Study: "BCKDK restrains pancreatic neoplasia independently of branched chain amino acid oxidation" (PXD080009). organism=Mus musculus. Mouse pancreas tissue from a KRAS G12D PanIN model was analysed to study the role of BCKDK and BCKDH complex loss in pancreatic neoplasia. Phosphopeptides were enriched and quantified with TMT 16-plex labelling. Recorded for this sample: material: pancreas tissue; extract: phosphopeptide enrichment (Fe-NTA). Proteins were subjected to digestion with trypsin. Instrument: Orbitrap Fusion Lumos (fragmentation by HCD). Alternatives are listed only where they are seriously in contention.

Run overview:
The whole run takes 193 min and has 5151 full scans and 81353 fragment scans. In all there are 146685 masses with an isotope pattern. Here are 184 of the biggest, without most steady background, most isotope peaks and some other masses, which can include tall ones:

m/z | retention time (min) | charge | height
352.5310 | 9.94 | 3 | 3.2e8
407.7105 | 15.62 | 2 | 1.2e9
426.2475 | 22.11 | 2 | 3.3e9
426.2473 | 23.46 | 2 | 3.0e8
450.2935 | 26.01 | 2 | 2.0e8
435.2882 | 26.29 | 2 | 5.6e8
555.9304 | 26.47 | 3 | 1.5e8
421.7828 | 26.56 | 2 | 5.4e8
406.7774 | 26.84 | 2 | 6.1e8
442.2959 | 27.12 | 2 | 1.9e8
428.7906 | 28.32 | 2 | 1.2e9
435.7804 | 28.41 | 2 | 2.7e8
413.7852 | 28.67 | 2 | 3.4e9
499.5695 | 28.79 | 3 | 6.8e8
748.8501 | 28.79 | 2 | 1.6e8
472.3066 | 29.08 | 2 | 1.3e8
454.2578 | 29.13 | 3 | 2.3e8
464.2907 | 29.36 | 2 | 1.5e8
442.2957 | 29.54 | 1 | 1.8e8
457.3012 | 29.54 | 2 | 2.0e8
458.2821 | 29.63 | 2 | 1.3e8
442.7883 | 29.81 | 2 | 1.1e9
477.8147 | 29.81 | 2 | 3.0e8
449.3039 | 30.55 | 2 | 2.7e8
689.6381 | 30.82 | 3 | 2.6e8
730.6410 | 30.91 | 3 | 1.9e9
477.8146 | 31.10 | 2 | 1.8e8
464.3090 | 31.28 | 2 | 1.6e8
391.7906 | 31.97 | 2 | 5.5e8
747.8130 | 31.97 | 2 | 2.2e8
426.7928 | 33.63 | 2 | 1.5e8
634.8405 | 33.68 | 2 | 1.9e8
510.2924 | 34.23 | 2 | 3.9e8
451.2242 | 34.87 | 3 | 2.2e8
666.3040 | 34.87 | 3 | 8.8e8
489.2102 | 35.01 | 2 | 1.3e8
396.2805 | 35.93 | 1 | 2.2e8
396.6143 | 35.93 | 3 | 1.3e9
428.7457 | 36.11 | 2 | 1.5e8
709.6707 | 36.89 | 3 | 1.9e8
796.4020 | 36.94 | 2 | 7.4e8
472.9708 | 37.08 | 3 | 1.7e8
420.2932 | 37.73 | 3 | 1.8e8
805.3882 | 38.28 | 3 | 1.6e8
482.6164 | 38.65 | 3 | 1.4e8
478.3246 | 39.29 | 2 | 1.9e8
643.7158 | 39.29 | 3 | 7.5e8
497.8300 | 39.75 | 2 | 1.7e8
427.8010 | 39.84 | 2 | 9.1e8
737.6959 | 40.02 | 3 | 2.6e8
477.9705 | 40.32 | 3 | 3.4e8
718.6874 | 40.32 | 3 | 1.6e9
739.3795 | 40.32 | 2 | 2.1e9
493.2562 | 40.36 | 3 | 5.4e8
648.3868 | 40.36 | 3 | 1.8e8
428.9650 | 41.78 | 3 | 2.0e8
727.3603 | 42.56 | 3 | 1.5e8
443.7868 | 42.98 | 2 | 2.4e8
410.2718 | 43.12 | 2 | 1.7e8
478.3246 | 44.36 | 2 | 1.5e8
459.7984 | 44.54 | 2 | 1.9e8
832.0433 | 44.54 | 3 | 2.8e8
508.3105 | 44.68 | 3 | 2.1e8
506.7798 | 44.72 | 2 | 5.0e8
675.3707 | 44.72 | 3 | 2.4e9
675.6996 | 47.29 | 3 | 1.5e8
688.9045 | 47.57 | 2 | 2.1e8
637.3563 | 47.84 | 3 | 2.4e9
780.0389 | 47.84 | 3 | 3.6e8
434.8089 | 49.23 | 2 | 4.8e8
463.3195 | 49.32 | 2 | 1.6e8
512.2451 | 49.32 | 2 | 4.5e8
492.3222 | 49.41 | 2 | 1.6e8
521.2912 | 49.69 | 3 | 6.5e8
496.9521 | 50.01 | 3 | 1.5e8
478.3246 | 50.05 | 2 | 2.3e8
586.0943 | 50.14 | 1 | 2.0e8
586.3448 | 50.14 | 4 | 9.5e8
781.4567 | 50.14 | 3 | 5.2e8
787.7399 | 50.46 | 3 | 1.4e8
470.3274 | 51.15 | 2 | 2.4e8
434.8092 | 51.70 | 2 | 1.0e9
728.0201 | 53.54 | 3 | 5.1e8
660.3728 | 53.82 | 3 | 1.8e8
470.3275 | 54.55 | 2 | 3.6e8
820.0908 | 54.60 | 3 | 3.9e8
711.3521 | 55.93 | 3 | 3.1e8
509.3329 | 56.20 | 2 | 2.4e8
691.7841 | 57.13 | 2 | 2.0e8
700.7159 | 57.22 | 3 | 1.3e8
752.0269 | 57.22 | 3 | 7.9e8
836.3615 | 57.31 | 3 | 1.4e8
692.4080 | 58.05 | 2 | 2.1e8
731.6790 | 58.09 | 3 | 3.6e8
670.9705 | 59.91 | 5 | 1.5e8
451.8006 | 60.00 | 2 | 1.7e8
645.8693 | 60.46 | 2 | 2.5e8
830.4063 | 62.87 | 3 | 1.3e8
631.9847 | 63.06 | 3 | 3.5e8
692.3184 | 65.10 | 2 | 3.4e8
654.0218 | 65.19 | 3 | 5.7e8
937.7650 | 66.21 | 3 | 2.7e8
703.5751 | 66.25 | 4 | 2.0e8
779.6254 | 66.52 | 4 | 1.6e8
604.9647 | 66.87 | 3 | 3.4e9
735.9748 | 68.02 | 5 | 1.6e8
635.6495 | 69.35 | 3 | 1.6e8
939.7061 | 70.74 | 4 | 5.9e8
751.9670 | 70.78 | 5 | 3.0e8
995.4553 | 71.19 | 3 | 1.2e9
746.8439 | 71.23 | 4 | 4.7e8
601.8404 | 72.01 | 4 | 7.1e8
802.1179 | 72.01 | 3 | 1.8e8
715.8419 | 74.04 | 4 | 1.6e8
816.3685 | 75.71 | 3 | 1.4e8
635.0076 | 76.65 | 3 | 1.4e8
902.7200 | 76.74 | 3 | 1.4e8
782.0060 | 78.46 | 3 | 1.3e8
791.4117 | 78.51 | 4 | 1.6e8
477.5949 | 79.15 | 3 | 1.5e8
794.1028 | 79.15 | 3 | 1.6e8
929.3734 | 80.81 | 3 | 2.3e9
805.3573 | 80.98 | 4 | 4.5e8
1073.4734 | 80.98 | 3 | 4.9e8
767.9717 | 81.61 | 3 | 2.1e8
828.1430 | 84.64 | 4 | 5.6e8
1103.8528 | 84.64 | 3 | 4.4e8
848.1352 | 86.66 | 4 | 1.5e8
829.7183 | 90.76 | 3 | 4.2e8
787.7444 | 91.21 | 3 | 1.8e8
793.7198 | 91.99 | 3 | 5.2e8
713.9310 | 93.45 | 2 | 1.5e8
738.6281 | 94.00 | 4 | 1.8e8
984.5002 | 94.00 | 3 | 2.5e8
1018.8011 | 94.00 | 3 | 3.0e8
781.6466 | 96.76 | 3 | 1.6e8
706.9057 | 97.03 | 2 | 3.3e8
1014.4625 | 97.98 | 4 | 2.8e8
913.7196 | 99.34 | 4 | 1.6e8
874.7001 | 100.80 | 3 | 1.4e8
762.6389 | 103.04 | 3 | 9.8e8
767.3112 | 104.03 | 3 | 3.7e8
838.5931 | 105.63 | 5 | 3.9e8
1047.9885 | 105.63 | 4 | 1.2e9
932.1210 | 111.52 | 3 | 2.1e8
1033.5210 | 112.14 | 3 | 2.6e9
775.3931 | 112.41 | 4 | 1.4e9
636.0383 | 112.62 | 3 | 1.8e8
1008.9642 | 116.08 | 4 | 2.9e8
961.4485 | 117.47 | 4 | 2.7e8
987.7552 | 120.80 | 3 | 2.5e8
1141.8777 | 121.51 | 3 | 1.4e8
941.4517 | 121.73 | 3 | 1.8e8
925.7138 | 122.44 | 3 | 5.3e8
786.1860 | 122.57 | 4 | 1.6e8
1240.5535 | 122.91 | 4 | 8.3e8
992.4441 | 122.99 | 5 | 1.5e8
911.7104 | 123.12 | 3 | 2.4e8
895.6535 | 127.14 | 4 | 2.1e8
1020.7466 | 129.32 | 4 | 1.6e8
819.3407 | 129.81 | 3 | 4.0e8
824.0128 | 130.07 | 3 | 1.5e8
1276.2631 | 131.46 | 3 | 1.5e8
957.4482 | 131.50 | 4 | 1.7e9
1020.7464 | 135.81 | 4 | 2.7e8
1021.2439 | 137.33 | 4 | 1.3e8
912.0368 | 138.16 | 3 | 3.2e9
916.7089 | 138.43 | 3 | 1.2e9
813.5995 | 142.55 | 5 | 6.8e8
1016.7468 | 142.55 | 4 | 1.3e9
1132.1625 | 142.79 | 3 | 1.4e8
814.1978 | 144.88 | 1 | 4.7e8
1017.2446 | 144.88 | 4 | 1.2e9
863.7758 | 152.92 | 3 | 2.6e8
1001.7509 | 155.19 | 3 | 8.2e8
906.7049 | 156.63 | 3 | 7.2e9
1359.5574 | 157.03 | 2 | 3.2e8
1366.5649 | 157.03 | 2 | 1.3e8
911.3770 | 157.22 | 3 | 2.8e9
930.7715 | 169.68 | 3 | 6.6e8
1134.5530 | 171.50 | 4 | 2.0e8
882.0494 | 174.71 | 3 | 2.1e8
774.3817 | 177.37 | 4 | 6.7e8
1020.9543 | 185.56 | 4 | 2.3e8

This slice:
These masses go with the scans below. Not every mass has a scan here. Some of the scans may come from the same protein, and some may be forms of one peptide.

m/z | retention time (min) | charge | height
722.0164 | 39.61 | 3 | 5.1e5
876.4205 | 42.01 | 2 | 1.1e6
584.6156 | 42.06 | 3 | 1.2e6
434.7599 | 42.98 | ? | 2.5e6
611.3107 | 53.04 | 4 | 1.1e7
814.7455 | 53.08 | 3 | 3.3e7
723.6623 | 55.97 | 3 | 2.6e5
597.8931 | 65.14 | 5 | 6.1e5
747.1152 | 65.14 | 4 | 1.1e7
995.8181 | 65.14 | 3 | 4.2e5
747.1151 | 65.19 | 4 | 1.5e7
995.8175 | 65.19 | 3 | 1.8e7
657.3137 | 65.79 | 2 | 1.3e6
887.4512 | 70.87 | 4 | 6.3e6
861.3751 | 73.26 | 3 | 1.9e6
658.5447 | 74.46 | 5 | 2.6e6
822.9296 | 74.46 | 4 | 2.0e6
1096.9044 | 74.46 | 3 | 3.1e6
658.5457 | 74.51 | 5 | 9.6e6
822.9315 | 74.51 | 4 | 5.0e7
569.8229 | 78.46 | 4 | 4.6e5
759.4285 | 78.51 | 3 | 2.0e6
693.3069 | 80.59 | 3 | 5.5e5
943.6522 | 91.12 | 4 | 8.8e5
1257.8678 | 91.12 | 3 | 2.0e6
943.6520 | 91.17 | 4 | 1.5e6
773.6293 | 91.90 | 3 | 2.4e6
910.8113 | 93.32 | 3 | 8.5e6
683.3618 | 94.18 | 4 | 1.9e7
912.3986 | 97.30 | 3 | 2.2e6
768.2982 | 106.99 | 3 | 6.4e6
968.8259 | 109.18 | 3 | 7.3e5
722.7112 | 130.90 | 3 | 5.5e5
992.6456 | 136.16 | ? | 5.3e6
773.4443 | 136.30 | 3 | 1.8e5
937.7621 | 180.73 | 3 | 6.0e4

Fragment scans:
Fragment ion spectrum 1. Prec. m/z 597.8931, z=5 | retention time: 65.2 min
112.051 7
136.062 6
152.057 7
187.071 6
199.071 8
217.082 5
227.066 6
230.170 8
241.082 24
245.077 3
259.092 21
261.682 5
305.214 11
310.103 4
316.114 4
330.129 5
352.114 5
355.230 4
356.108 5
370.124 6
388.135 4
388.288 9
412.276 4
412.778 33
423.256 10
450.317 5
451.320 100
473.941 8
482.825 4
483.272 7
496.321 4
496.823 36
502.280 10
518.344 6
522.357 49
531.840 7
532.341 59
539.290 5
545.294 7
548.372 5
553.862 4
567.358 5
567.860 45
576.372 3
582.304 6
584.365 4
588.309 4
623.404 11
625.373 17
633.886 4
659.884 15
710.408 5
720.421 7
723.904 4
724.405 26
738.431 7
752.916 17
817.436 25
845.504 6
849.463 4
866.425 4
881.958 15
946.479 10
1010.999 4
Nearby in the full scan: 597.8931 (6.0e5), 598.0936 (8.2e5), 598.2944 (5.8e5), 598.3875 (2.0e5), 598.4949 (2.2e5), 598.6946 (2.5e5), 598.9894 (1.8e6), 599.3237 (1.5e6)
Candidate sequences:
1. (tmtpro)-SK(tmtpro)PAAADS(ph)EGEEEEEDTAK(tmtpro) - 0.99
Protein: ATP-binding cassette sub-family F member 1 (Abcf1, Q6P542)
What each peak is: 187.071 is internal AD, 199.071 is internal DT-18, 217.082 is internal DT, 227.066 is internal ED-18, 241.082 is internal EE-18, 245.077 is internal ED, 259.092 is internal EE, 261.682 is y2^2, 305.214 is whole tag, 316.114 is internal EGE, 370.124 is internal EEE-18, 388.135 is internal EEE, 412.778 is b2^2, 451.320 is y1, 496.823 is b4^2, 522.357 is y2, 532.341 is b5^2, 567.860 is b6^2, 623.404 is y3, 625.373 is b7^2, 659.884 is b8-98^2, 720.421 is y4-18, 724.405 is b9-98^2, 738.431 is y4, 752.916 is b10-98^2, 817.436 is b11-98^2, 849.463 is y5-18, 866.425 is b11^2, 881.958 is b12-98^2, 946.479 is b13-98^2, 1010.999 is b14-98^2

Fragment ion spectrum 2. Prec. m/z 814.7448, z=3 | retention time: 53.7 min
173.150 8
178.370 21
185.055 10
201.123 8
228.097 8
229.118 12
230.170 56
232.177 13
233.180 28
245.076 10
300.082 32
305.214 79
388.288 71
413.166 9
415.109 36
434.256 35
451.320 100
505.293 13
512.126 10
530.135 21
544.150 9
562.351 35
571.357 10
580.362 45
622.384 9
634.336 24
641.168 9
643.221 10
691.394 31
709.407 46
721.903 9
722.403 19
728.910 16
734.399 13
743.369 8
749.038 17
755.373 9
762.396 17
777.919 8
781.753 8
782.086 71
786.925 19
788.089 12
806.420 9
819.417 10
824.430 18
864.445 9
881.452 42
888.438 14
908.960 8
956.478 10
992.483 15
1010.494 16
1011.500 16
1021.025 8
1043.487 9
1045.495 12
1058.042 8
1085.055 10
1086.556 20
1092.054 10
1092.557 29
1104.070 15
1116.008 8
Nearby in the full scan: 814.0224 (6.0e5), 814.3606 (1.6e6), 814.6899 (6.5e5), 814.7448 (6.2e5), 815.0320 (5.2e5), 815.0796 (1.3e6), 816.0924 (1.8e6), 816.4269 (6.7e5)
Candidate sequences:
1. (tmtpro)-EAEQGS(ph)GEEK(tmtpro)EEK(tmtpro) - 0.99
Protein: ATP-binding cassette sub-family F member 1 (Abcf1, Q6P542)
What each peak is: 305.214 is whole tag, 434.256 is b1, 451.320 is y1, 505.293 is b2, 562.351 is y2-18, 571.357 is y4^2, 580.362 is y2, 634.336 is b3, 691.394 is y3-18, 709.407 is y3, 728.910 is y7^2, 734.399 is a4, 762.396 is b4, 782.086 is p-98^3, 819.417 is b5, 888.438 is b6-98

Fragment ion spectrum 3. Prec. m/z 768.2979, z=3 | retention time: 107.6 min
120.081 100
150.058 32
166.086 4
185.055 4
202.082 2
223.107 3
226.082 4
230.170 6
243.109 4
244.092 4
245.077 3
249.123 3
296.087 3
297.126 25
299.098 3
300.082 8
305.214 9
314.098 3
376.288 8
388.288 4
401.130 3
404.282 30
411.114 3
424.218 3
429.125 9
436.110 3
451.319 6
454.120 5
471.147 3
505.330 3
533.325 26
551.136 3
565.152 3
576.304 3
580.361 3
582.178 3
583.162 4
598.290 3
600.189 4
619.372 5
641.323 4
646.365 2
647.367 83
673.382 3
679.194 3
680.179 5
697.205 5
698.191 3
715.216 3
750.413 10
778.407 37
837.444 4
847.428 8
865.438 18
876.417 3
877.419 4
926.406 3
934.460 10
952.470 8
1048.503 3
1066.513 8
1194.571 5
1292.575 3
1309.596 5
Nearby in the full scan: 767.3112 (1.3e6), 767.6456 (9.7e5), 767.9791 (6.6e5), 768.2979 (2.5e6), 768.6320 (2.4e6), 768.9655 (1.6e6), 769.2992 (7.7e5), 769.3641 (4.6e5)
Candidate sequences:
1. (tmtpro)-VENMSSNQDGNDS(ph)DEFM - 0.99
Protein: Coiled-coil domain-containing protein 25 (Ccdc25, Q78PG9)
What each peak is: 120.081 is imm(F), 150.058 is y1, 202.082 is internal SN, 226.082 is internal EN-18, 243.109 is internal NQ, 244.092 is internal EN, 245.077 is internal DE, 297.126 is y2, 305.214 is whole tag, 376.288 is a1, 404.282 is b1, 505.330 is a2, 533.325 is b2, 619.372 is a3, 647.367 is b3, 750.413 is a4, 778.407 is b4, 837.444 is a5, 847.428 is b5-18, 865.438 is b5, 934.460 is b6-18, 952.470 is b6, 1048.503 is b7-18, 1066.513 is b7, 1194.571 is b8, 1292.575 is b9-17, 1309.596 is b9

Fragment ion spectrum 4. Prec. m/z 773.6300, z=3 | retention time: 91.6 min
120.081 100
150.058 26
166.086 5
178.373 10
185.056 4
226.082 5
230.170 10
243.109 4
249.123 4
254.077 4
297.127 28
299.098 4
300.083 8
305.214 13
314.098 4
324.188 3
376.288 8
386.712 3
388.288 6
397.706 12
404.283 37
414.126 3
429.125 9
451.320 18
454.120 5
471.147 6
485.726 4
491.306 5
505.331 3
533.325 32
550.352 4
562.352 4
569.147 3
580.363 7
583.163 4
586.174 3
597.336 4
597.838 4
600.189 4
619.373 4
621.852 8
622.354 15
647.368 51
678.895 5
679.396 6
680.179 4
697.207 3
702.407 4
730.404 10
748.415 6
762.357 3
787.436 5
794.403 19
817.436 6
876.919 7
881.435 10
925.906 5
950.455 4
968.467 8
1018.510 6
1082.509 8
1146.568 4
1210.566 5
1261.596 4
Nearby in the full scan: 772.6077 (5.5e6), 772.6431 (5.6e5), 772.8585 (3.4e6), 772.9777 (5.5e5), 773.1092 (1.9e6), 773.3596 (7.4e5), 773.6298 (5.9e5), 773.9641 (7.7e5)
Against scan 3, this peptide measures about 16.00 Da heavier. The peaks in common include scan 3's b1, b2, b3, y1 and y2. Moved by the same mass: scan 3's b4 to 794.403, b5 to 881.435, b6 to 968.467, b7 to 1082.509, b8 to 1210.566.
Candidate sequences:
1. (tmtpro)-VENM(ox)SSNQDGNDS(ph)DEFM - 0.99
Protein: Coiled-coil domain-containing protein 25 (Ccdc25, Q78PG9)
What each peak is: 120.081 is imm(F), 150.058 is y1, 243.109 is internal NQ, 297.127 is y2, 305.214 is whole tag, 376.288 is a1, 404.283 is b1, 505.331 is a2, 533.325 is b2, 619.373 is a3, 647.368 is b3, 730.404 is b4-64, 794.403 is b4, 817.436 is b5-64, 881.435 is b5, 950.455 is b6-18, 968.467 is b6, 1018.510 is b7-64, 1082.509 is b7, 1146.568 is b8-64, 1210.566 is b8, 1261.596 is b9-64

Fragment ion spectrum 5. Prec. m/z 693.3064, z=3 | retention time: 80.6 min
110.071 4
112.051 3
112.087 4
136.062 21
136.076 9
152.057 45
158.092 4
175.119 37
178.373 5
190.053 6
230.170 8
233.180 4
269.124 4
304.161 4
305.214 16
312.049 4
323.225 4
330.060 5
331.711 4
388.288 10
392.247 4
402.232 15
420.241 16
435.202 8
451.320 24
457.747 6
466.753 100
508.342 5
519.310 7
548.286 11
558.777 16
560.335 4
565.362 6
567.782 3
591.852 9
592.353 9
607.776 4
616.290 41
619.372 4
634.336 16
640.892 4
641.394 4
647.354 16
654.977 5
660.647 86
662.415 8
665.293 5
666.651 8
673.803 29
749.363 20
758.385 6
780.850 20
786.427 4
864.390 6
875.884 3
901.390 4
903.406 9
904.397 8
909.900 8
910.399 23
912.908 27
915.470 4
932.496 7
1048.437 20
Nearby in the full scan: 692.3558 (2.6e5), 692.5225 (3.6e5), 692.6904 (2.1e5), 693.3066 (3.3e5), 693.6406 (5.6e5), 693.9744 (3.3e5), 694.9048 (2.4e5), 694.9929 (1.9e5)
Candidate sequences:
1. (tmtpro)-DVDDDS(ph)DERVLMER - 0.99
Protein: ATP-binding cassette sub-family F member 1 (Abcf1, Q6P542)
What each peak is: 112.087 is imm(R-17), 158.092 is y1-17, 175.119 is y1, 304.161 is y2, 305.214 is whole tag, 392.247 is a1, 402.232 is y6^2, 420.241 is b1, 435.202 is y3, 457.747 is y7-18^2, 466.753 is y7^2, 519.310 is b2, 548.286 is y4, 558.777 is y9-98^2, 616.290 is y10-98^2, 634.336 is b3, 647.354 is y5, 660.647 is p-98^3, 673.803 is y11-98^2, 749.363 is b4, 780.850 is y13-98^2, 786.427 is y6-17, 864.390 is b5, 903.406 is b13-98^2, 915.470 is y7-17, 932.496 is y7, 1048.437 is b7-98

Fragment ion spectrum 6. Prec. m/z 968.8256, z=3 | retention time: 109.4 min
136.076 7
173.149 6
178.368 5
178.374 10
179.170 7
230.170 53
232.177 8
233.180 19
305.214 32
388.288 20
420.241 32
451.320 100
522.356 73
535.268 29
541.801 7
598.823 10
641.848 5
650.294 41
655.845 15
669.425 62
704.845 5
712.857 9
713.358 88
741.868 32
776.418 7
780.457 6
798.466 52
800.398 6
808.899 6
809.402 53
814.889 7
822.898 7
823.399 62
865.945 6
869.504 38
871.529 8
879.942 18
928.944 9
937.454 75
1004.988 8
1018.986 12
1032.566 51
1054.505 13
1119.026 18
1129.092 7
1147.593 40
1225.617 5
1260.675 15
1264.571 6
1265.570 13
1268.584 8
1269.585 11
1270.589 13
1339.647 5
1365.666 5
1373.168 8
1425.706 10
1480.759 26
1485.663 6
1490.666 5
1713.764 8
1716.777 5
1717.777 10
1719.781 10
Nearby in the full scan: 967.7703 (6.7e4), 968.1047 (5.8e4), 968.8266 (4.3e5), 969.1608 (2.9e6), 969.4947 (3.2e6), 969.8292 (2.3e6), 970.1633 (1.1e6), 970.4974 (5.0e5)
Candidate sequences: no peptide assigned

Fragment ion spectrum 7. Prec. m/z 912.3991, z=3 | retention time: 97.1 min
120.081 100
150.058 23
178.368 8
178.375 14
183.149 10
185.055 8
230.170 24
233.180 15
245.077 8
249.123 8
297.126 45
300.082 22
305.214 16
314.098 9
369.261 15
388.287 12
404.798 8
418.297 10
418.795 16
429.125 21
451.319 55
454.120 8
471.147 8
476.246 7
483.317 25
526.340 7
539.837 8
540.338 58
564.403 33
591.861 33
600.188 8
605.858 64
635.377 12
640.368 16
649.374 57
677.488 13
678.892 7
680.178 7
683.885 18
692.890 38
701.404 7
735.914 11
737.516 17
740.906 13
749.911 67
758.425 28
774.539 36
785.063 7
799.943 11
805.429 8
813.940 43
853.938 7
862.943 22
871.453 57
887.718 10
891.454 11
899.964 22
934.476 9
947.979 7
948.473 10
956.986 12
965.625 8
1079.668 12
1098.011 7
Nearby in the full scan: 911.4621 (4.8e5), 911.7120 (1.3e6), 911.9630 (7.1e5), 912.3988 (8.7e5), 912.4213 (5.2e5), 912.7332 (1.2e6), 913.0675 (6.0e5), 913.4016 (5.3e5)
Compared with scan 3, the neutral mass is about 432.30 Da heavier. The peaks in common include scan 3's y1 and y2. Moved by the same mass: that scan's b2 to 965.625 (b3 here), b3 to 1079.668 (b4 here).
Candidate sequences:
1. (tmtpro)-K(tmtpro)VENMSSNQDGNDS(ph)DEFM - 0.99
Protein: Coiled-coil domain-containing protein 25 (Ccdc25, Q78PG9)
What each peak is: 120.081 is imm(F), 150.058 is y1, 245.077 is internal DE, 297.126 is y2, 305.214 is whole tag, 369.261 is b1^2, 418.795 is b2^2, 483.317 is b3^2, 540.338 is b4^2, 605.858 is b5^2, 640.368 is b6-18^2, 649.374 is b6^2, 683.885 is b7-18^2, 692.890 is b7^2, 737.516 is b1, 740.906 is b8-18^2, 749.911 is b8^2, 805.429 is b9-17^2, 813.940 is b9^2, 862.943 is b10-17^2, 871.453 is b10^2, 891.454 is b11-17^2, 899.964 is b11^2, 947.979 is b12-18^2, 948.473 is b12-17^2, 956.986 is b12^2, 965.625 is b3, 1079.668 is b4

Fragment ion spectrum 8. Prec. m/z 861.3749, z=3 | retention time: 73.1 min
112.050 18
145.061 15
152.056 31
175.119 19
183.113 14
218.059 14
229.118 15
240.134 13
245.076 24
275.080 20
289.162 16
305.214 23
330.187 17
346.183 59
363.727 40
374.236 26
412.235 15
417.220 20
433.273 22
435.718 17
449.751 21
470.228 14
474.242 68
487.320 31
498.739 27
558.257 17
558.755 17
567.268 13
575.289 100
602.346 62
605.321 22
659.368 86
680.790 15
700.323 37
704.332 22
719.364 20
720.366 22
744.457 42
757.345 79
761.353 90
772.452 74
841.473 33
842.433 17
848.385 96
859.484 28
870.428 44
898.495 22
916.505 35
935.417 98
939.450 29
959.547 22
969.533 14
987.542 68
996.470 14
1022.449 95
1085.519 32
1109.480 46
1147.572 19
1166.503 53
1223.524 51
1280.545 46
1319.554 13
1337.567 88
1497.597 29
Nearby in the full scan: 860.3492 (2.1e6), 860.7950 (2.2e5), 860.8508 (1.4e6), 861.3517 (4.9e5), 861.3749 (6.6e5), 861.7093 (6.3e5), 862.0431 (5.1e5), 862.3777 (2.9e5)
Candidate sequences:
1. (tmtpro)-S(ph)LDGLSGAC(cam)GGGGSSSSGETGAGGGR - 0.99
Protein: BLOC-1-related complex subunit 6 (Borcs6, Q9D6W8)
What each peak is: 145.061 is internal SG, 175.119 is y1, 218.059 is internal C(cam)G, 229.118 is internal LD, 275.080 is internal C(cam)GG, 289.162 is y3, 305.214 is whole tag, 346.183 is y4, 417.220 is y5, 474.242 is y6, 487.320 is b2-98, 558.257 is y7-17, 575.289 is y7, 602.346 is b3-98, 659.368 is b4-98, 700.323 is b3, 704.332 is y8, 757.345 is b4, 761.353 is y9, 772.452 is b5-98, 842.433 is a5, 848.385 is y10, 859.484 is b6-98, 870.428 is b5, 916.505 is b7-98, 935.417 is y11, 939.450 is b6-18, 987.542 is b8-98, 996.470 is b7-18, 1022.449 is y12, 1085.519 is b8, 1109.480 is y13, 1147.572 is b9-98, 1166.503 is y14, 1223.524 is y15, 1280.545 is y16, 1319.554 is y17-18, 1337.567 is y17, 1497.597 is y18

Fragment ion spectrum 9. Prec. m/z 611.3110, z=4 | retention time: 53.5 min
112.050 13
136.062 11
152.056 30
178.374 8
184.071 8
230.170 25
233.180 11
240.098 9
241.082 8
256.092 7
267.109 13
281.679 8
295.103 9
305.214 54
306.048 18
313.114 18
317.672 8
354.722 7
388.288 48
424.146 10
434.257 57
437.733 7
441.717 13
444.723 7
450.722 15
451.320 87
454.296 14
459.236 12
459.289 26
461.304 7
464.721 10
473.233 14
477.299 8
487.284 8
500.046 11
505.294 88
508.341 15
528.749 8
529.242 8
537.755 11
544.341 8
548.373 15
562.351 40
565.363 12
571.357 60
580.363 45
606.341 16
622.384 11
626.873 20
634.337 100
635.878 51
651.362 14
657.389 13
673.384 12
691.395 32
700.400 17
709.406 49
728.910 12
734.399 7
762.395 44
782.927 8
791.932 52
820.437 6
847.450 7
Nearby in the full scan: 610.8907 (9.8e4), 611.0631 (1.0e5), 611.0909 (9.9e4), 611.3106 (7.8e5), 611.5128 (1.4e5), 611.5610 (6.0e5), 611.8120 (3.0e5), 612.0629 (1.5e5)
Same neutral mass as scan 2, at another charge and at about the same time. Recurring here: scan 2's b2, b3, b4, y1, y2, y3, y4^2 and y7^2.
Candidate sequences:
1. (tmtpro)-EAEQGS(ph)GEEK(tmtpro)EEK(tmtpro) - 0.99
Protein: ATP-binding cassette sub-family F member 1 (Abcf1, Q6P542)
What each peak is: 281.679 is y2-18^2, 305.214 is whole tag, 434.257 is b1, 451.320 is y1, 477.299 is a2, 487.284 is b2-18, 505.294 is b2, 562.351 is y2-18, 571.357 is y4^2, 580.363 is y2, 606.341 is a3, 626.873 is y5-18^2, 634.337 is b3, 635.878 is y5^2, 691.395 is y3-18, 700.400 is y6^2, 709.406 is y3, 728.910 is y7^2, 734.399 is a4, 762.395 is b4, 791.932 is y9-98^2, 820.437 is internal EEK(tmtpro)E

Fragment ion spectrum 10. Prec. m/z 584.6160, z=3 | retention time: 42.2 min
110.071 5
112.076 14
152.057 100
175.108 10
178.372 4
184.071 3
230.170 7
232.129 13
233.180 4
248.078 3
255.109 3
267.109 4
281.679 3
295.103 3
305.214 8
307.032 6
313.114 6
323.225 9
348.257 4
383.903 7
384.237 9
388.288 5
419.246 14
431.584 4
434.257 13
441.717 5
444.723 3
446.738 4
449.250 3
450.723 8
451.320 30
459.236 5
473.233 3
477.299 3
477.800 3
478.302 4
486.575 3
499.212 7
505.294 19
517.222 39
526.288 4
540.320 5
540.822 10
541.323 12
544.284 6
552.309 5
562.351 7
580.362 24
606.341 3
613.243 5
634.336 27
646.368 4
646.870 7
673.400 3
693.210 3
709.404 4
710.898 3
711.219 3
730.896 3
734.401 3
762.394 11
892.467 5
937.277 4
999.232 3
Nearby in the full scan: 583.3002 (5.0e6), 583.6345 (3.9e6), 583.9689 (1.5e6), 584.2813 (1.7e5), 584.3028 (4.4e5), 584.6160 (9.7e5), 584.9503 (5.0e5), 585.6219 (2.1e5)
Relative to scan 2, this peptide measures about 690.39 Da lighter. The peaks in common include that scan's b1, b2, b3, b4, y1, y2 and y3.
Candidate sequences:
1. (tmtpro)-EAEQGS(ph)GEEK(tmtpro) - 0.99
Protein: ATP-binding cassette sub-family F member 1 (Abcf1, Q6P542)
What each peak is: 281.679 is y2-18^2, 305.214 is whole tag, 434.257 is b1, 446.738 is y6-98^2, 451.320 is y1, 477.299 is a2, 505.294 is b2, 562.351 is y2-18, 580.362 is y2, 606.341 is a3, 634.336 is b3, 709.404 is y3, 734.401 is a4, 762.394 is b4, 892.467 is y6-98

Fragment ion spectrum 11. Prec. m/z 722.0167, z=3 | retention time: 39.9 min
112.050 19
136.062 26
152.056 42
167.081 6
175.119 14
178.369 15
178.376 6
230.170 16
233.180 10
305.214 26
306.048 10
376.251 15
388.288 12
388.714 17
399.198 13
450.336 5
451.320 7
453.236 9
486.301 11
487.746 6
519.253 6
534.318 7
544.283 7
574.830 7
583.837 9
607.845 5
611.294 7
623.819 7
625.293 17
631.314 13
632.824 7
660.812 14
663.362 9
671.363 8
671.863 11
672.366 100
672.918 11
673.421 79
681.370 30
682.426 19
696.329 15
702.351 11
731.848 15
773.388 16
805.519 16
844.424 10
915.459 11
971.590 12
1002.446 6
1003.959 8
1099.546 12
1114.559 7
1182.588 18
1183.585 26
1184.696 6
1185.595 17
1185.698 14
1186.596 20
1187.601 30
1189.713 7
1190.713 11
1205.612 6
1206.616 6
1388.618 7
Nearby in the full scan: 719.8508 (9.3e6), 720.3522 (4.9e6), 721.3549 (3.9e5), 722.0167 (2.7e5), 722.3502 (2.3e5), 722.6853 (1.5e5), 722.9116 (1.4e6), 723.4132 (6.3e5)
Candidate sequences:
1. (tmtpro)-RAEDEC(cam)PSAAAASGAPGSR - 0.99
Protein: PRKC apoptosis WT1 regulator protein (Pawr, Q925B0)
What each peak is: 175.119 is y1, 305.214 is whole tag, 388.714 is b4^2, 399.198 is y4-17, 453.236 is b5^2, 544.283 is y6, 625.293 is b8^2, 631.314 is y7, 660.812 is b9^2, 696.329 is b10^2, 702.351 is y8, 731.848 is b11^2, 773.388 is y9, 844.424 is y10, 915.459 is y11, 1099.546 is y13, 1388.618 is y15

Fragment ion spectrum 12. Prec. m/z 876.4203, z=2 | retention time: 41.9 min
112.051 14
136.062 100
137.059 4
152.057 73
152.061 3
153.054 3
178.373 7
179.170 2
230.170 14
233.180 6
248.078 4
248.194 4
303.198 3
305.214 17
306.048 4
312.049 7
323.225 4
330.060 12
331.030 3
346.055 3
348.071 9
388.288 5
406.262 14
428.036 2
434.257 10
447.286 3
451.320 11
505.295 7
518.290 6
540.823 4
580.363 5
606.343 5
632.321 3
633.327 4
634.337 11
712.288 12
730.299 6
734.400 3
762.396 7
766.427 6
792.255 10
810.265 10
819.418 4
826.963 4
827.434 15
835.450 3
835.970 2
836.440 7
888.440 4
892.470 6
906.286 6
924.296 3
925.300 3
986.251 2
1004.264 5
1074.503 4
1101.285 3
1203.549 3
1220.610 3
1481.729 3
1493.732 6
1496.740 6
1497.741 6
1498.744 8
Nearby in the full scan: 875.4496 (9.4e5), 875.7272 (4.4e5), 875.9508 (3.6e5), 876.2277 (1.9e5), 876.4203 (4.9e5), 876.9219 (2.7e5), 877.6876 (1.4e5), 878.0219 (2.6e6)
The same neutral mass as scan 10, in a different charge state and at about the same time. Shared peaks include that scan's b1, b2, b3, b4, y1 and y2.
Candidate sequences:
1. (tmtpro)-EAEQGS(ph)GEEK(tmtpro) - 0.99
Protein: ATP-binding cassette sub-family F member 1 (Abcf1, Q6P542)
What each peak is: 305.214 is whole tag, 406.262 is a1, 434.257 is b1, 451.320 is y1, 505.295 is b2, 580.363 is y2, 606.343 is a3, 634.337 is b3, 734.400 is a4, 762.396 is b4, 766.427 is y4, 819.418 is b5, 827.434 is p-98^2, 835.450 is y5-98, 888.440 is b6-98, 892.470 is y6-98, 1074.503 is b8-98, 1203.549 is b9-98, 1220.610 is y9-98

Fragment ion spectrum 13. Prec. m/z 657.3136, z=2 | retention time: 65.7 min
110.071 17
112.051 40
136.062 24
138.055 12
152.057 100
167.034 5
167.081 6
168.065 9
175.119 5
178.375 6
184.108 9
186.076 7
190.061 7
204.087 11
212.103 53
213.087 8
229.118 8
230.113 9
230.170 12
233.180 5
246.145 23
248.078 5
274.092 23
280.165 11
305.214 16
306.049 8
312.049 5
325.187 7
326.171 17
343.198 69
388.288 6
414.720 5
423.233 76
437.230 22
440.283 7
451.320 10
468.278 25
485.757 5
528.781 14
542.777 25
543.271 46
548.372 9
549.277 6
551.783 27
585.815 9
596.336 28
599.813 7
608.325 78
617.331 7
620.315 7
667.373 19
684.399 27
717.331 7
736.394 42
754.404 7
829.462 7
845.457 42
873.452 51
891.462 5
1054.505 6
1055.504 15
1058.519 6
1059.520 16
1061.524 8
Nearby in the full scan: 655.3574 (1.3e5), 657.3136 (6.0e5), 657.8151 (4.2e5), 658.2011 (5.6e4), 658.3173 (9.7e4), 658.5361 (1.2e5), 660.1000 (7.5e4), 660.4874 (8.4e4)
Candidate sequences:
1. (tmtpro)-YQAS(ph)HPNL - 0.99
Protein: Synaptosomal-associated protein 29 (Snap29, Q9ERB0)
What each peak is: 110.071 is imm(H), 229.118 is y2-17, 246.145 is y2, 305.214 is whole tag, 325.187 is y3-18, 326.171 is y3-17, 343.198 is y3, 437.230 is b5-98^2, 440.283 is a1, 468.278 is b1, 485.757 is b6-98^2, 542.777 is b7-98^2, 549.277 is y5-98, 596.336 is b2, 608.325 is p-98^2, 620.315 is y6-98, 667.373 is b3, 736.394 is b4-98, 873.452 is b5-98

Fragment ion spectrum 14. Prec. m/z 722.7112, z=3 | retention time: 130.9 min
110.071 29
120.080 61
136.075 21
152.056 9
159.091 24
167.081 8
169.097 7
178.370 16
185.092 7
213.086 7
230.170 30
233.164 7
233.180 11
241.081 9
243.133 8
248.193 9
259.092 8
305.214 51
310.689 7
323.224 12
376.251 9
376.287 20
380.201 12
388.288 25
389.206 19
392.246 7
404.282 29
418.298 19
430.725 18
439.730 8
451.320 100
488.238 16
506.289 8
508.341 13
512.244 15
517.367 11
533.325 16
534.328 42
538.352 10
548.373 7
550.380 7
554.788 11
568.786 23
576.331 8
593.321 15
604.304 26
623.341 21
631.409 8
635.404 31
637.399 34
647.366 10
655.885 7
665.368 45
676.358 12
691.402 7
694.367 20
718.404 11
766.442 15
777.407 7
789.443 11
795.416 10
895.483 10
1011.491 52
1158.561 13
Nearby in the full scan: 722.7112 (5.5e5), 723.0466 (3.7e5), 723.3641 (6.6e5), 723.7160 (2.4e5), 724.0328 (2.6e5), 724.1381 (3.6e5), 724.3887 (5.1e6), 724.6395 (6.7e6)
Candidate sequences:
1. (tmtpro)-SGGSTTTDFLEEWK(tmtpro) - 0.99
Protein: PRKC apoptosis WT1 regulator protein (Pawr, Q925B0)
What each peak is: 120.080 is imm(F), 159.091 is imm(W), 305.214 is whole tag, 310.689 is y2-17^2, 392.246 is b1, 439.730 is y4-17^2, 451.320 is y1, 506.289 is b3, 593.321 is b4, 637.399 is y2, 676.358 is b5-18, 694.367 is b5, 766.442 is y3, 777.407 is b6-18, 795.416 is b6, 895.483 is y4, 1011.491 is b8, 1158.561 is b9

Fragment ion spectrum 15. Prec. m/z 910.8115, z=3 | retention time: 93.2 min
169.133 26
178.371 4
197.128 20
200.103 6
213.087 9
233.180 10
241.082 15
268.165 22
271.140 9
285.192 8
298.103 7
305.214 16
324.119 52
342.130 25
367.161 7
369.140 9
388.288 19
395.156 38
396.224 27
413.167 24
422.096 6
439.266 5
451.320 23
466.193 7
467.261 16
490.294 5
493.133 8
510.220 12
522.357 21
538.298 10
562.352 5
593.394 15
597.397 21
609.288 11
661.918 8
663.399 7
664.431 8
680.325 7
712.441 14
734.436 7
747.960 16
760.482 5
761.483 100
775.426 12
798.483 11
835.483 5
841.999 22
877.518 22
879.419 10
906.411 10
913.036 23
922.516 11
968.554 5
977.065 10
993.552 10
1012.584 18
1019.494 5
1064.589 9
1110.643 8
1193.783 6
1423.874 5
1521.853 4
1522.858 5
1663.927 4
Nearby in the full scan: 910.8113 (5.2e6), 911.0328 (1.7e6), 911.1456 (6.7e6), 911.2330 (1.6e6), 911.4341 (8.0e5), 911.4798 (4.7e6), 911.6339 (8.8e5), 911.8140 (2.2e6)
Candidate sequences:
1. (ac)-S(ph)ETAPVAQAASTATEK(tmtpro)PAAAK(tmtpro) - 0.95
2. (ac)-SET(ph)APVAQAASTATEK(tmtpro)PAAAK(tmtpro) - 0.05
Protein: Histone H1.1 (H1-1, P43275)
What each peak is (best match): 169.133 is internal PV-28, 197.128 is internal PV, 200.103 is internal AQ, 241.082 is b2-98, 268.165 is internal APV, 271.140 is internal AQA, 305.214 is whole tag, 342.130 is b3-98, 396.224 is internal PVAQ, 413.167 is b4-98, 422.096 is b3-18, 451.320 is y1, 467.261 is internal PVAQA, 493.133 is b4-18, 510.220 is b5-98, 522.357 is y2, 538.298 is internal PVAQAA, 562.352 is internal EK(tmtpro), 593.394 is y3, 597.397 is y6^2, 609.288 is b6-98, 661.918 is y7^2, 663.399 is internal TEK(tmtpro), 664.431 is y4, 680.325 is b7-98, 712.441 is y8^2, 734.436 is internal ATEK(tmtpro), 747.960 is y9^2, 761.483 is y5, 798.483 is y10^2, 841.999 is y11^2, 877.518 is y12^2, 879.419 is b9-98, 913.036 is y13^2, 968.554 is y14-17^2, 977.065 is y14^2, 1012.584 is y15^2, 1110.643 is y17^2, 1193.783 is y6, 1423.874 is y8

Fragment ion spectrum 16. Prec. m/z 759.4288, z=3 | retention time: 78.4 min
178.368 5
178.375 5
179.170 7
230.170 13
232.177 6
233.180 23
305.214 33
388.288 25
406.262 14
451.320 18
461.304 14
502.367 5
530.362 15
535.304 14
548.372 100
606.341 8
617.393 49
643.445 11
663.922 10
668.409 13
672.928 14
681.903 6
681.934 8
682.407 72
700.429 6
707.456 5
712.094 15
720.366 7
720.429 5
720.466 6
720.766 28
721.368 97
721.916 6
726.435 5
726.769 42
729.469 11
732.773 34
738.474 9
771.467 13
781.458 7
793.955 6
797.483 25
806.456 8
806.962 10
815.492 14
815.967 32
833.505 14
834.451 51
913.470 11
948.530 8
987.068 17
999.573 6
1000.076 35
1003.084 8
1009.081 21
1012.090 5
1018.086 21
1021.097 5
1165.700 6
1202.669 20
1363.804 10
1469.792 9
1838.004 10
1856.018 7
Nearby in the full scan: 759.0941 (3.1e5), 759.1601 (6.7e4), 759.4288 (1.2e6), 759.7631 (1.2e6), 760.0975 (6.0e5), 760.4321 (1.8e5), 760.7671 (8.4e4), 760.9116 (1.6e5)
Candidate sequences:
1. (tmtpro)-TEADLPK(tmtpro)PTS(ph)PK(tmtpro) - 0.99
Protein: SH3 domain-binding protein 1 (Sh3bp1, P55194)
What each peak is: 305.214 is whole tag, 406.262 is b1, 451.320 is y1, 530.362 is y2-18, 535.304 is b2, 548.372 is y2, 606.341 is b3, 617.393 is y3-98, 643.445 is internal LPK(tmtpro), 672.928 is y7-98^2, 682.407 is b7^2, 721.368 is b4, 721.916 is y7^2, 726.769 is p-98^3, 729.469 is y8-98^2, 781.458 is b9^2, 806.456 is a5, 815.492 is y5-98, 815.967 is b10-98^2, 834.451 is b5, 913.470 is y5, 1363.804 is b7

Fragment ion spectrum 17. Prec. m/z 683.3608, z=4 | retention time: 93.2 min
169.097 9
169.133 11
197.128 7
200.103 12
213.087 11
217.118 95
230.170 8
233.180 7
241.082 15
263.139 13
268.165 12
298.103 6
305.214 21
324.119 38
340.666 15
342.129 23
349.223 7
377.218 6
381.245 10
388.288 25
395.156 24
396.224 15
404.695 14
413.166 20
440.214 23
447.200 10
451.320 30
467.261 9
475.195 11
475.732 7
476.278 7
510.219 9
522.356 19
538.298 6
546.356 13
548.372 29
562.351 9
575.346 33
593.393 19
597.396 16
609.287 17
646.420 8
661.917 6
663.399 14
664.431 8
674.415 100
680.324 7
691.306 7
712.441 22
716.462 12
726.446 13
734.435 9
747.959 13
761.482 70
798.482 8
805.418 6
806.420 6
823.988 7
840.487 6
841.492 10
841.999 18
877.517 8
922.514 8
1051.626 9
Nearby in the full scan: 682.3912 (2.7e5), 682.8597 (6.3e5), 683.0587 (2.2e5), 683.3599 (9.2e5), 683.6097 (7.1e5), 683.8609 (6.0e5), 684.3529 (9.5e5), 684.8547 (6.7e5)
The same neutral mass as scan 15, at another charge and at about the same time. The peaks in common include scan 15's y5, y6^2, y7^2, y8^2, y9^2, y10^2, y11^2 and y12^2.
Candidate sequences:
1. (ac)-S(ph)ETAPVAQAASTATEK(tmtpro)PAAAK(tmtpro) - 0.90
2. (ac)-SET(ph)APVAQAASTATEK(tmtpro)PAAAK(tmtpro) - 0.10
Protein: Histone H1.1 (H1-1, P43275)
What each peak is (best match): 241.082 is b2-98, 268.165 is internal APV, 305.214 is whole tag, 342.129 is b3-98, 381.245 is y5^2, 396.224 is internal PVAQ, 413.166 is b4-98, 451.320 is y1, 467.261 is internal PVAQA, 510.219 is b5-98, 522.356 is y2, 538.298 is internal PVAQAA, 593.393 is y3, 597.396 is y6^2, 609.287 is b6-98, 646.420 is y4-18, 661.917 is y7^2, 663.399 is internal TEK(tmtpro), 664.431 is y4, 680.324 is b7-98, 712.441 is y8^2, 734.435 is internal ATEK(tmtpro), 747.959 is y9^2, 761.482 is y5, 798.482 is y10^2, 841.999 is y11^2, 877.517 is y12^2

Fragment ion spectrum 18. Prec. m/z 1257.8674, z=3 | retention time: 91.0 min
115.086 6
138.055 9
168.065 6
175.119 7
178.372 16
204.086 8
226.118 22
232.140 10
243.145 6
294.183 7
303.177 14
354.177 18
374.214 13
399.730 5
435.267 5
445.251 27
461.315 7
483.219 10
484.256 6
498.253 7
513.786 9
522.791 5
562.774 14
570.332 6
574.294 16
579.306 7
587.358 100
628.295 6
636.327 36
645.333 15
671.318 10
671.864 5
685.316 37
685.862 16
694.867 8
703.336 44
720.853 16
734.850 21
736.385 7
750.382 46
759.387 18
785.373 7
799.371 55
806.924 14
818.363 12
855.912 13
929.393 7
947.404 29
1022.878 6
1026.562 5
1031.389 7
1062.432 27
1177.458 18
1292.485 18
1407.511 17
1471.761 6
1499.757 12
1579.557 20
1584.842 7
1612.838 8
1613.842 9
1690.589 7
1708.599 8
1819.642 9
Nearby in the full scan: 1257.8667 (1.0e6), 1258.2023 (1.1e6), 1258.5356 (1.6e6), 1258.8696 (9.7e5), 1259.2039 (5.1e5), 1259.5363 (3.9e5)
Candidate sequences:
1. (tmtpro)-RGS(ph)PGGVEMNVELPQQEGDDDDDEDEEAAAGR - 0.99
Protein: BLOC-1-related complex subunit 6 (Borcs6, Q9D6W8)
What each peak is: 175.119 is y1, 226.118 is internal PQ, 232.140 is y2, 294.183 is b3-98^2, 303.177 is y3, 354.177 is internal PQQ, 374.214 is y4, 399.730 is b6-98^2, 445.251 is y5, 461.315 is b1, 483.219 is internal PQQE, 498.253 is b7^2, 513.786 is b8-98^2, 562.774 is b8^2, 574.294 is y6, 579.306 is b9-98^2, 587.358 is b3-98, 628.295 is b9^2, 636.327 is b10-98^2, 685.316 is b10^2, 685.862 is b11-98^2, 703.336 is y7, 734.850 is b11^2, 750.382 is b12-98^2, 799.371 is b12^2, 806.924 is b13-98^2, 818.363 is y8, 855.912 is b13^2, 929.393 is y9-18, 947.404 is y9, 1022.878 is y19-17^2, 1026.562 is b8-98, 1031.389 is y19^2, 1062.432 is y10, 1177.458 is y11, 1292.485 is y12, 1407.511 is y13, 1499.757 is b12-98, 1579.557 is y15, 1612.838 is b13-98, 1613.842 is b13-98 iso1, 1690.589 is y16-18, 1708.599 is y16, 1819.642 is y17-17

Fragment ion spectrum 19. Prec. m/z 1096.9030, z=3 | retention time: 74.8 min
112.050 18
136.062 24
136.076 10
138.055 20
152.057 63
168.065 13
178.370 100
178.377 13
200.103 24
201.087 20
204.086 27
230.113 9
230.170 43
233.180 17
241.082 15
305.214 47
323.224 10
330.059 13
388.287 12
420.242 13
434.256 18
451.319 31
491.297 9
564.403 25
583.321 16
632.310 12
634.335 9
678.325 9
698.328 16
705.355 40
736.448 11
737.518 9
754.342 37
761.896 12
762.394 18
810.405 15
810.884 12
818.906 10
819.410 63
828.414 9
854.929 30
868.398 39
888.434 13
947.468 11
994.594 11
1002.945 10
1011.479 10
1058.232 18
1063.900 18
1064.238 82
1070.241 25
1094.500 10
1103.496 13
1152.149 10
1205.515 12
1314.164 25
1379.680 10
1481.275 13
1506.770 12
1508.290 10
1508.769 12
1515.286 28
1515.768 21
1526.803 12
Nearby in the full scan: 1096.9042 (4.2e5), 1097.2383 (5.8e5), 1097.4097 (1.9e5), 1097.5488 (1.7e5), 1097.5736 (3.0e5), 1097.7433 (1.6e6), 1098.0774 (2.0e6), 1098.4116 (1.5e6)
Compared with scan 9, this peptide measures about 846.47 Da heavier. Shared peaks include that scan's b1, b3, b4 and y1. Moved by the same mass, divided by the ion's charge: that scan's y4^2 to 994.594 (y9^2 here), y7^2 to 1152.149 (y12^2 here).
Candidate sequences:
1. (tmtpro)-EAEQGS(ph)GEEK(tmtpro)EEK(tmtpro)EGDLK(tmtpro) - 0.99
Protein: ATP-binding cassette sub-family F member 1 (Abcf1, Q6P542)
What each peak is: 305.214 is whole tag, 434.256 is b1, 451.319 is y1, 564.403 is y2, 634.335 is b3, 736.448 is y4, 762.394 is b4, 819.410 is b5, 888.434 is b6-98, 947.468 is b12-98^2, 994.594 is y9^2, 1064.238 is p-98^3, 1152.149 is y12^2, 1314.164 is b16-98^2

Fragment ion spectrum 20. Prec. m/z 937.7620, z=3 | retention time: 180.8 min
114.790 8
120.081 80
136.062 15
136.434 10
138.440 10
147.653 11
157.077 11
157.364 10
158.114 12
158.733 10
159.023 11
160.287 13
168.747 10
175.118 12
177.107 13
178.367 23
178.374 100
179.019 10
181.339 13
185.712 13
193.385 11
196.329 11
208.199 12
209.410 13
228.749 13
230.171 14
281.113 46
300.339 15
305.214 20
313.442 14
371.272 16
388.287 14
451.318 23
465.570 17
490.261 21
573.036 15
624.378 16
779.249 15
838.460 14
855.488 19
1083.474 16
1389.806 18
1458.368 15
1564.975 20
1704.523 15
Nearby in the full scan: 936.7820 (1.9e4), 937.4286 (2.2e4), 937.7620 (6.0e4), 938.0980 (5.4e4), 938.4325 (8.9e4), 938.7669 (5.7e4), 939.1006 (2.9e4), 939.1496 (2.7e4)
Candidate sequences: no confident match

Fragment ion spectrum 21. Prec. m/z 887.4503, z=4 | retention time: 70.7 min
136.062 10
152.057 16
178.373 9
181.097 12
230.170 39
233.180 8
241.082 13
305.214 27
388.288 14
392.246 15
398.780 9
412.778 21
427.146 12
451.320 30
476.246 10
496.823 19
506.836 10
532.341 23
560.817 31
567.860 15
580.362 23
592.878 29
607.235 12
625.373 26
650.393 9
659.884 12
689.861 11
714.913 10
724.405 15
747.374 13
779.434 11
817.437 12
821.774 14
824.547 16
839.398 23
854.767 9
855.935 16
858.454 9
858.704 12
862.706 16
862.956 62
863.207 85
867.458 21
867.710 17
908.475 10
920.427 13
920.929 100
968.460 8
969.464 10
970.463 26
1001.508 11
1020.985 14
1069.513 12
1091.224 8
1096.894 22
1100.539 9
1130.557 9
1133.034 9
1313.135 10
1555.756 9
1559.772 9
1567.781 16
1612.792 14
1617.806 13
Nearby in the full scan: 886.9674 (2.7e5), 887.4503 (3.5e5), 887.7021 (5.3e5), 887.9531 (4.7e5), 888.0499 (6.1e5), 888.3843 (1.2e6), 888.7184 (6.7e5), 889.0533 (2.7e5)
Against scan 1, the neutral mass is about 561.34 Da heavier. The peaks in common include scan 1's b2^2, b4^2, b5^2, b6^2, b7^2 and y1.
Candidate sequences:
1. (tmtpro)-SK(tmtpro)PAAADS(ph)EGEEEEEDTAK(tmtpro)EK(tmtpro) - 0.99
Protein: ATP-binding cassette sub-family F member 1 (Abcf1, Q6P542)
What each peak is: 305.214 is whole tag, 392.246 is b1, 412.778 is b2^2, 451.320 is y1, 496.823 is b4^2, 506.836 is y3^2, 532.341 is b5^2, 567.860 is b6^2, 580.362 is y2, 592.878 is y5^2, 625.373 is b7^2, 650.393 is y6^2, 659.884 is b8-98^2, 714.913 is y7^2, 724.405 is b9-98^2, 779.434 is y8^2, 817.437 is b11-98^2, 824.547 is b2, 862.956 is p-98^4, 863.207 is p-98^4 iso1, 908.475 is y10^2, 1001.508 is y12^2, 1100.539 is y14-98^2, 1133.034 is b16-98^2, 1313.135 is y19-98^2

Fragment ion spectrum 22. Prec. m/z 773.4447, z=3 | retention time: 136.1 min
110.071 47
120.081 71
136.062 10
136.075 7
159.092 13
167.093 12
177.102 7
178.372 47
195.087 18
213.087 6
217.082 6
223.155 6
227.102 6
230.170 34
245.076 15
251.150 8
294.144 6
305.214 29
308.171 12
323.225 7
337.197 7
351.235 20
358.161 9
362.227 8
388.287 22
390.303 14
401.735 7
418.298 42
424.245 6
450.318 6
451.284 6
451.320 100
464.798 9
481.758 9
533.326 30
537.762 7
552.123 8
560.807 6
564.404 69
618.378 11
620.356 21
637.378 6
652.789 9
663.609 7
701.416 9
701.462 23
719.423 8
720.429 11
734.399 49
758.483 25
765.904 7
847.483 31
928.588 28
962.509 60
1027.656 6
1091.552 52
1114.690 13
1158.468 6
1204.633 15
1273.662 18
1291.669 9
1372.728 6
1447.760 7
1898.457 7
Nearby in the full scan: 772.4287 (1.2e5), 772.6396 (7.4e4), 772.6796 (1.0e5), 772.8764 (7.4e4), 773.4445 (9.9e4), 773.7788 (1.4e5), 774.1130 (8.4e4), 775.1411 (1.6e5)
Candidate sequences:
1. (tmtpro)-IDSNLDELSVGLGHLK(tmtpro) - 0.99
Protein: Synaptosomal-associated protein 29 (Snap29, Q9ERB0)
What each peak is: 110.071 is imm(H), 167.093 is internal GH-28, 195.087 is internal GH, 217.082 is internal DE-28, 223.155 is internal HL-28, 245.076 is internal DE, 251.150 is internal HL, 305.214 is whole tag, 308.171 is internal LGH, 351.235 is y3^2, 358.161 is internal LDE, 390.303 is a1, 418.298 is b1, 451.320 is y1, 464.798 is y6^2, 533.326 is b2, 564.404 is y2, 620.356 is b3, 701.462 is y3, 734.399 is b4, 758.483 is y4, 847.483 is b5, 928.588 is y6, 962.509 is b6, 1027.656 is y7, 1091.552 is b7, 1114.690 is y8, 1204.633 is b8, 1273.662 is b9-18, 1291.669 is b9, 1372.728 is b10-18, 1447.760 is b11

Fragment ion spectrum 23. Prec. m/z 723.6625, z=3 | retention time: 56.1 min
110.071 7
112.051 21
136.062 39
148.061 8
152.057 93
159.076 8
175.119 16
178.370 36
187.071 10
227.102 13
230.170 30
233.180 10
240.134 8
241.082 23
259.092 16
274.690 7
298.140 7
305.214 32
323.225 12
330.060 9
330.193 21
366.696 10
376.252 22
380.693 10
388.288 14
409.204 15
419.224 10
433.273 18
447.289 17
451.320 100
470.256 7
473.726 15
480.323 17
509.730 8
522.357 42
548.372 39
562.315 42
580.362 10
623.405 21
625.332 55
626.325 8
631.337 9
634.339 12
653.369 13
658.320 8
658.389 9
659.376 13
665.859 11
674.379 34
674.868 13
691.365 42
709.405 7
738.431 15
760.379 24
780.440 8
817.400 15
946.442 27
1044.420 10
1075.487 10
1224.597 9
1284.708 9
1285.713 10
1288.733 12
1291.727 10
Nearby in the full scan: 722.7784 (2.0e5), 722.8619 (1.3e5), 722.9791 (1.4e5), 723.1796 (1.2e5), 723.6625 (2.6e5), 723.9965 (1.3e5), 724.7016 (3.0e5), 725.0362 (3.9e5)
Candidate sequences:
1. (tmtpro)-AADS(ph)EGEEEEDTAK(tmtpro) - 0.99
Protein: a variant or close relative of ATP-binding cassette sub-family F member 1 (Abcf1, Q6P542)
What each peak is: 305.214 is whole tag, 376.252 is b1, 447.289 is b2, 451.320 is y1, 522.357 is y2, 562.315 is b3, 623.405 is y3, 631.337 is b4-98, 738.431 is y4, 760.379 is b5-98, 817.400 is b6-98, 946.442 is b7-98, 1044.420 is b7, 1075.487 is b8-98

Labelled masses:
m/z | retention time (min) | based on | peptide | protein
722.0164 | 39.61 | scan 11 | (tmtpro)-RAEDEC(cam)PSAAAASGAPGSR | Pawr
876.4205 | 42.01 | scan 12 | (tmtpro)-EAEQGS(ph)GEEK(tmtpro) | Abcf1
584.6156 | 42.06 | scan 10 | (tmtpro)-EAEQGS(ph)GEEK(tmtpro) | Abcf1
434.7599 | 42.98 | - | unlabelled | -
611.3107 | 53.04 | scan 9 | (tmtpro)-EAEQGS(ph)GEEK(tmtpro)EEK(tmtpro) | Abcf1
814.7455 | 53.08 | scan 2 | (tmtpro)-EAEQGS(ph)GEEK(tmtpro)EEK(tmtpro) | Abcf1
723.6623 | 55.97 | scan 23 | (tmtpro)-AADS(ph)EGEEEEDTAK(tmtpro) | a variant or close relative of Abcf1
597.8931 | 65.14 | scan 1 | (tmtpro)-SK(tmtpro)PAAADS(ph)EGEEEEEDTAK(tmtpro) | Abcf1
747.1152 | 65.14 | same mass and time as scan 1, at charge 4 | (tmtpro)-SK(tmtpro)PAAADS(ph)EGEEEEEDTAK(tmtpro) | Abcf1
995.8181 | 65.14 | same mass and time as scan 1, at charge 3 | (tmtpro)-SK(tmtpro)PAAADS(ph)EGEEEEEDTAK(tmtpro) | Abcf1
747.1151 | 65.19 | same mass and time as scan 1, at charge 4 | (tmtpro)-SK(tmtpro)PAAADS(ph)EGEEEEEDTAK(tmtpro) | Abcf1
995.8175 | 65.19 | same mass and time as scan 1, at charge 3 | (tmtpro)-SK(tmtpro)PAAADS(ph)EGEEEEEDTAK(tmtpro) | Abcf1
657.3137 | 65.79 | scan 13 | (tmtpro)-YQAS(ph)HPNL | Snap29
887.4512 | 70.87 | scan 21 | (tmtpro)-SK(tmtpro)PAAADS(ph)EGEEEEEDTAK(tmtpro)EK(tmtpro) | Abcf1
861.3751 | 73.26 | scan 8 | (tmtpro)-S(ph)LDGLSGAC(cam)GGGGSSSSGETGAGGGR | Borcs6
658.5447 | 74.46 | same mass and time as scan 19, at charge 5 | (tmtpro)-EAEQGS(ph)GEEK(tmtpro)EEK(tmtpro)EGDLK(tmtpro) | Abcf1
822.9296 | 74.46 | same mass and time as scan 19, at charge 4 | (tmtpro)-EAEQGS(ph)GEEK(tmtpro)EEK(tmtpro)EGDLK(tmtpro) | Abcf1
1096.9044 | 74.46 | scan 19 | (tmtpro)-EAEQGS(ph)GEEK(tmtpro)EEK(tmtpro)EGDLK(tmtpro) | Abcf1
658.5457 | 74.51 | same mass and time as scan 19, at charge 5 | (tmtpro)-EAEQGS(ph)GEEK(tmtpro)EEK(tmtpro)EGDLK(tmtpro) | Abcf1
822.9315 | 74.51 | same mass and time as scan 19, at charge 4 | (tmtpro)-EAEQGS(ph)GEEK(tmtpro)EEK(tmtpro)EGDLK(tmtpro) | Abcf1
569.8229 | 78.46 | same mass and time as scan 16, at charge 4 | (tmtpro)-TEADLPK(tmtpro)PTS(ph)PK(tmtpro) | Sh3bp1
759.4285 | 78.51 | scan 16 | (tmtpro)-TEADLPK(tmtpro)PTS(ph)PK(tmtpro) | Sh3bp1
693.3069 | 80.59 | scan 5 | (tmtpro)-DVDDDS(ph)DERVLMER | Abcf1
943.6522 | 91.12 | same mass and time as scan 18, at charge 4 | (tmtpro)-RGS(ph)PGGVEMNVELPQQEGDDDDDEDEEAAAGR | Borcs6
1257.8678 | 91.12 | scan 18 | (tmtpro)-RGS(ph)PGGVEMNVELPQQEGDDDDDEDEEAAAGR | Borcs6
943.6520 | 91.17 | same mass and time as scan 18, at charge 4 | (tmtpro)-RGS(ph)PGGVEMNVELPQQEGDDDDDEDEEAAAGR | Borcs6
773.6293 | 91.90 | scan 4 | (tmtpro)-VENM(ox)SSNQDGNDS(ph)DEFM | Ccdc25
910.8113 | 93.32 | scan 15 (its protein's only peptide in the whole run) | (ac)-S(ph)ETAPVAQAASTATEK(tmtpro)PAAAK(tmtpro) (site uncertain) | H1-1 (rests on one peptide)
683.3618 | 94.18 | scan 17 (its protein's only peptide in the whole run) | (ac)-S(ph)ETAPVAQAASTATEK(tmtpro)PAAAK(tmtpro) (site uncertain) | H1-1 (rests on one peptide)
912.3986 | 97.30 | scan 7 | (tmtpro)-K(tmtpro)VENMSSNQDGNDS(ph)DEFM | Ccdc25
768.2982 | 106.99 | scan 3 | (tmtpro)-VENMSSNQDGNDS(ph)DEFM | Ccdc25
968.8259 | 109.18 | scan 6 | unlabelled | -
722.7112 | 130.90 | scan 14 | (tmtpro)-SGGSTTTDFLEEWK(tmtpro) | Pawr
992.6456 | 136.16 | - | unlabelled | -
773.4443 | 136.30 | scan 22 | (tmtpro)-IDSNLDELSVGLGHLK(tmtpro) | Snap29
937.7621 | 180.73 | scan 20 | unlabelled | -

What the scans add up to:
- Scans 1, 2, 5, 9, 10, 12, 19, 21 and 23: 7 peptides of ATP-binding cassette sub-family F member 1 (Abcf1, Q6P542) or of its close relatives.
- Scans 3, 4 and 7: 2 peptides of Coiled-coil domain-containing protein 25 (Ccdc25, Q78PG9). These scans cover residues 191-208 of its 208 residues.
- Scans 8 and 18: 2 peptides of BLOC-1-related complex subunit 6 (Borcs6, Q9D6W8). These scans cover residues 128-159 and 173-198 of its 360 residues.
- Scans 11 and 14: 2 peptides of PRKC apoptosis WT1 regulator protein (Pawr, Q925B0). These scans cover residues 8-21 and 99-117 of its 333 residues.
- Scans 13 and 22: 2 peptides of Synaptosomal-associated protein 29 (Snap29, Q9ERB0). These scans cover residues 160-167 and 204-219 of its 260 residues.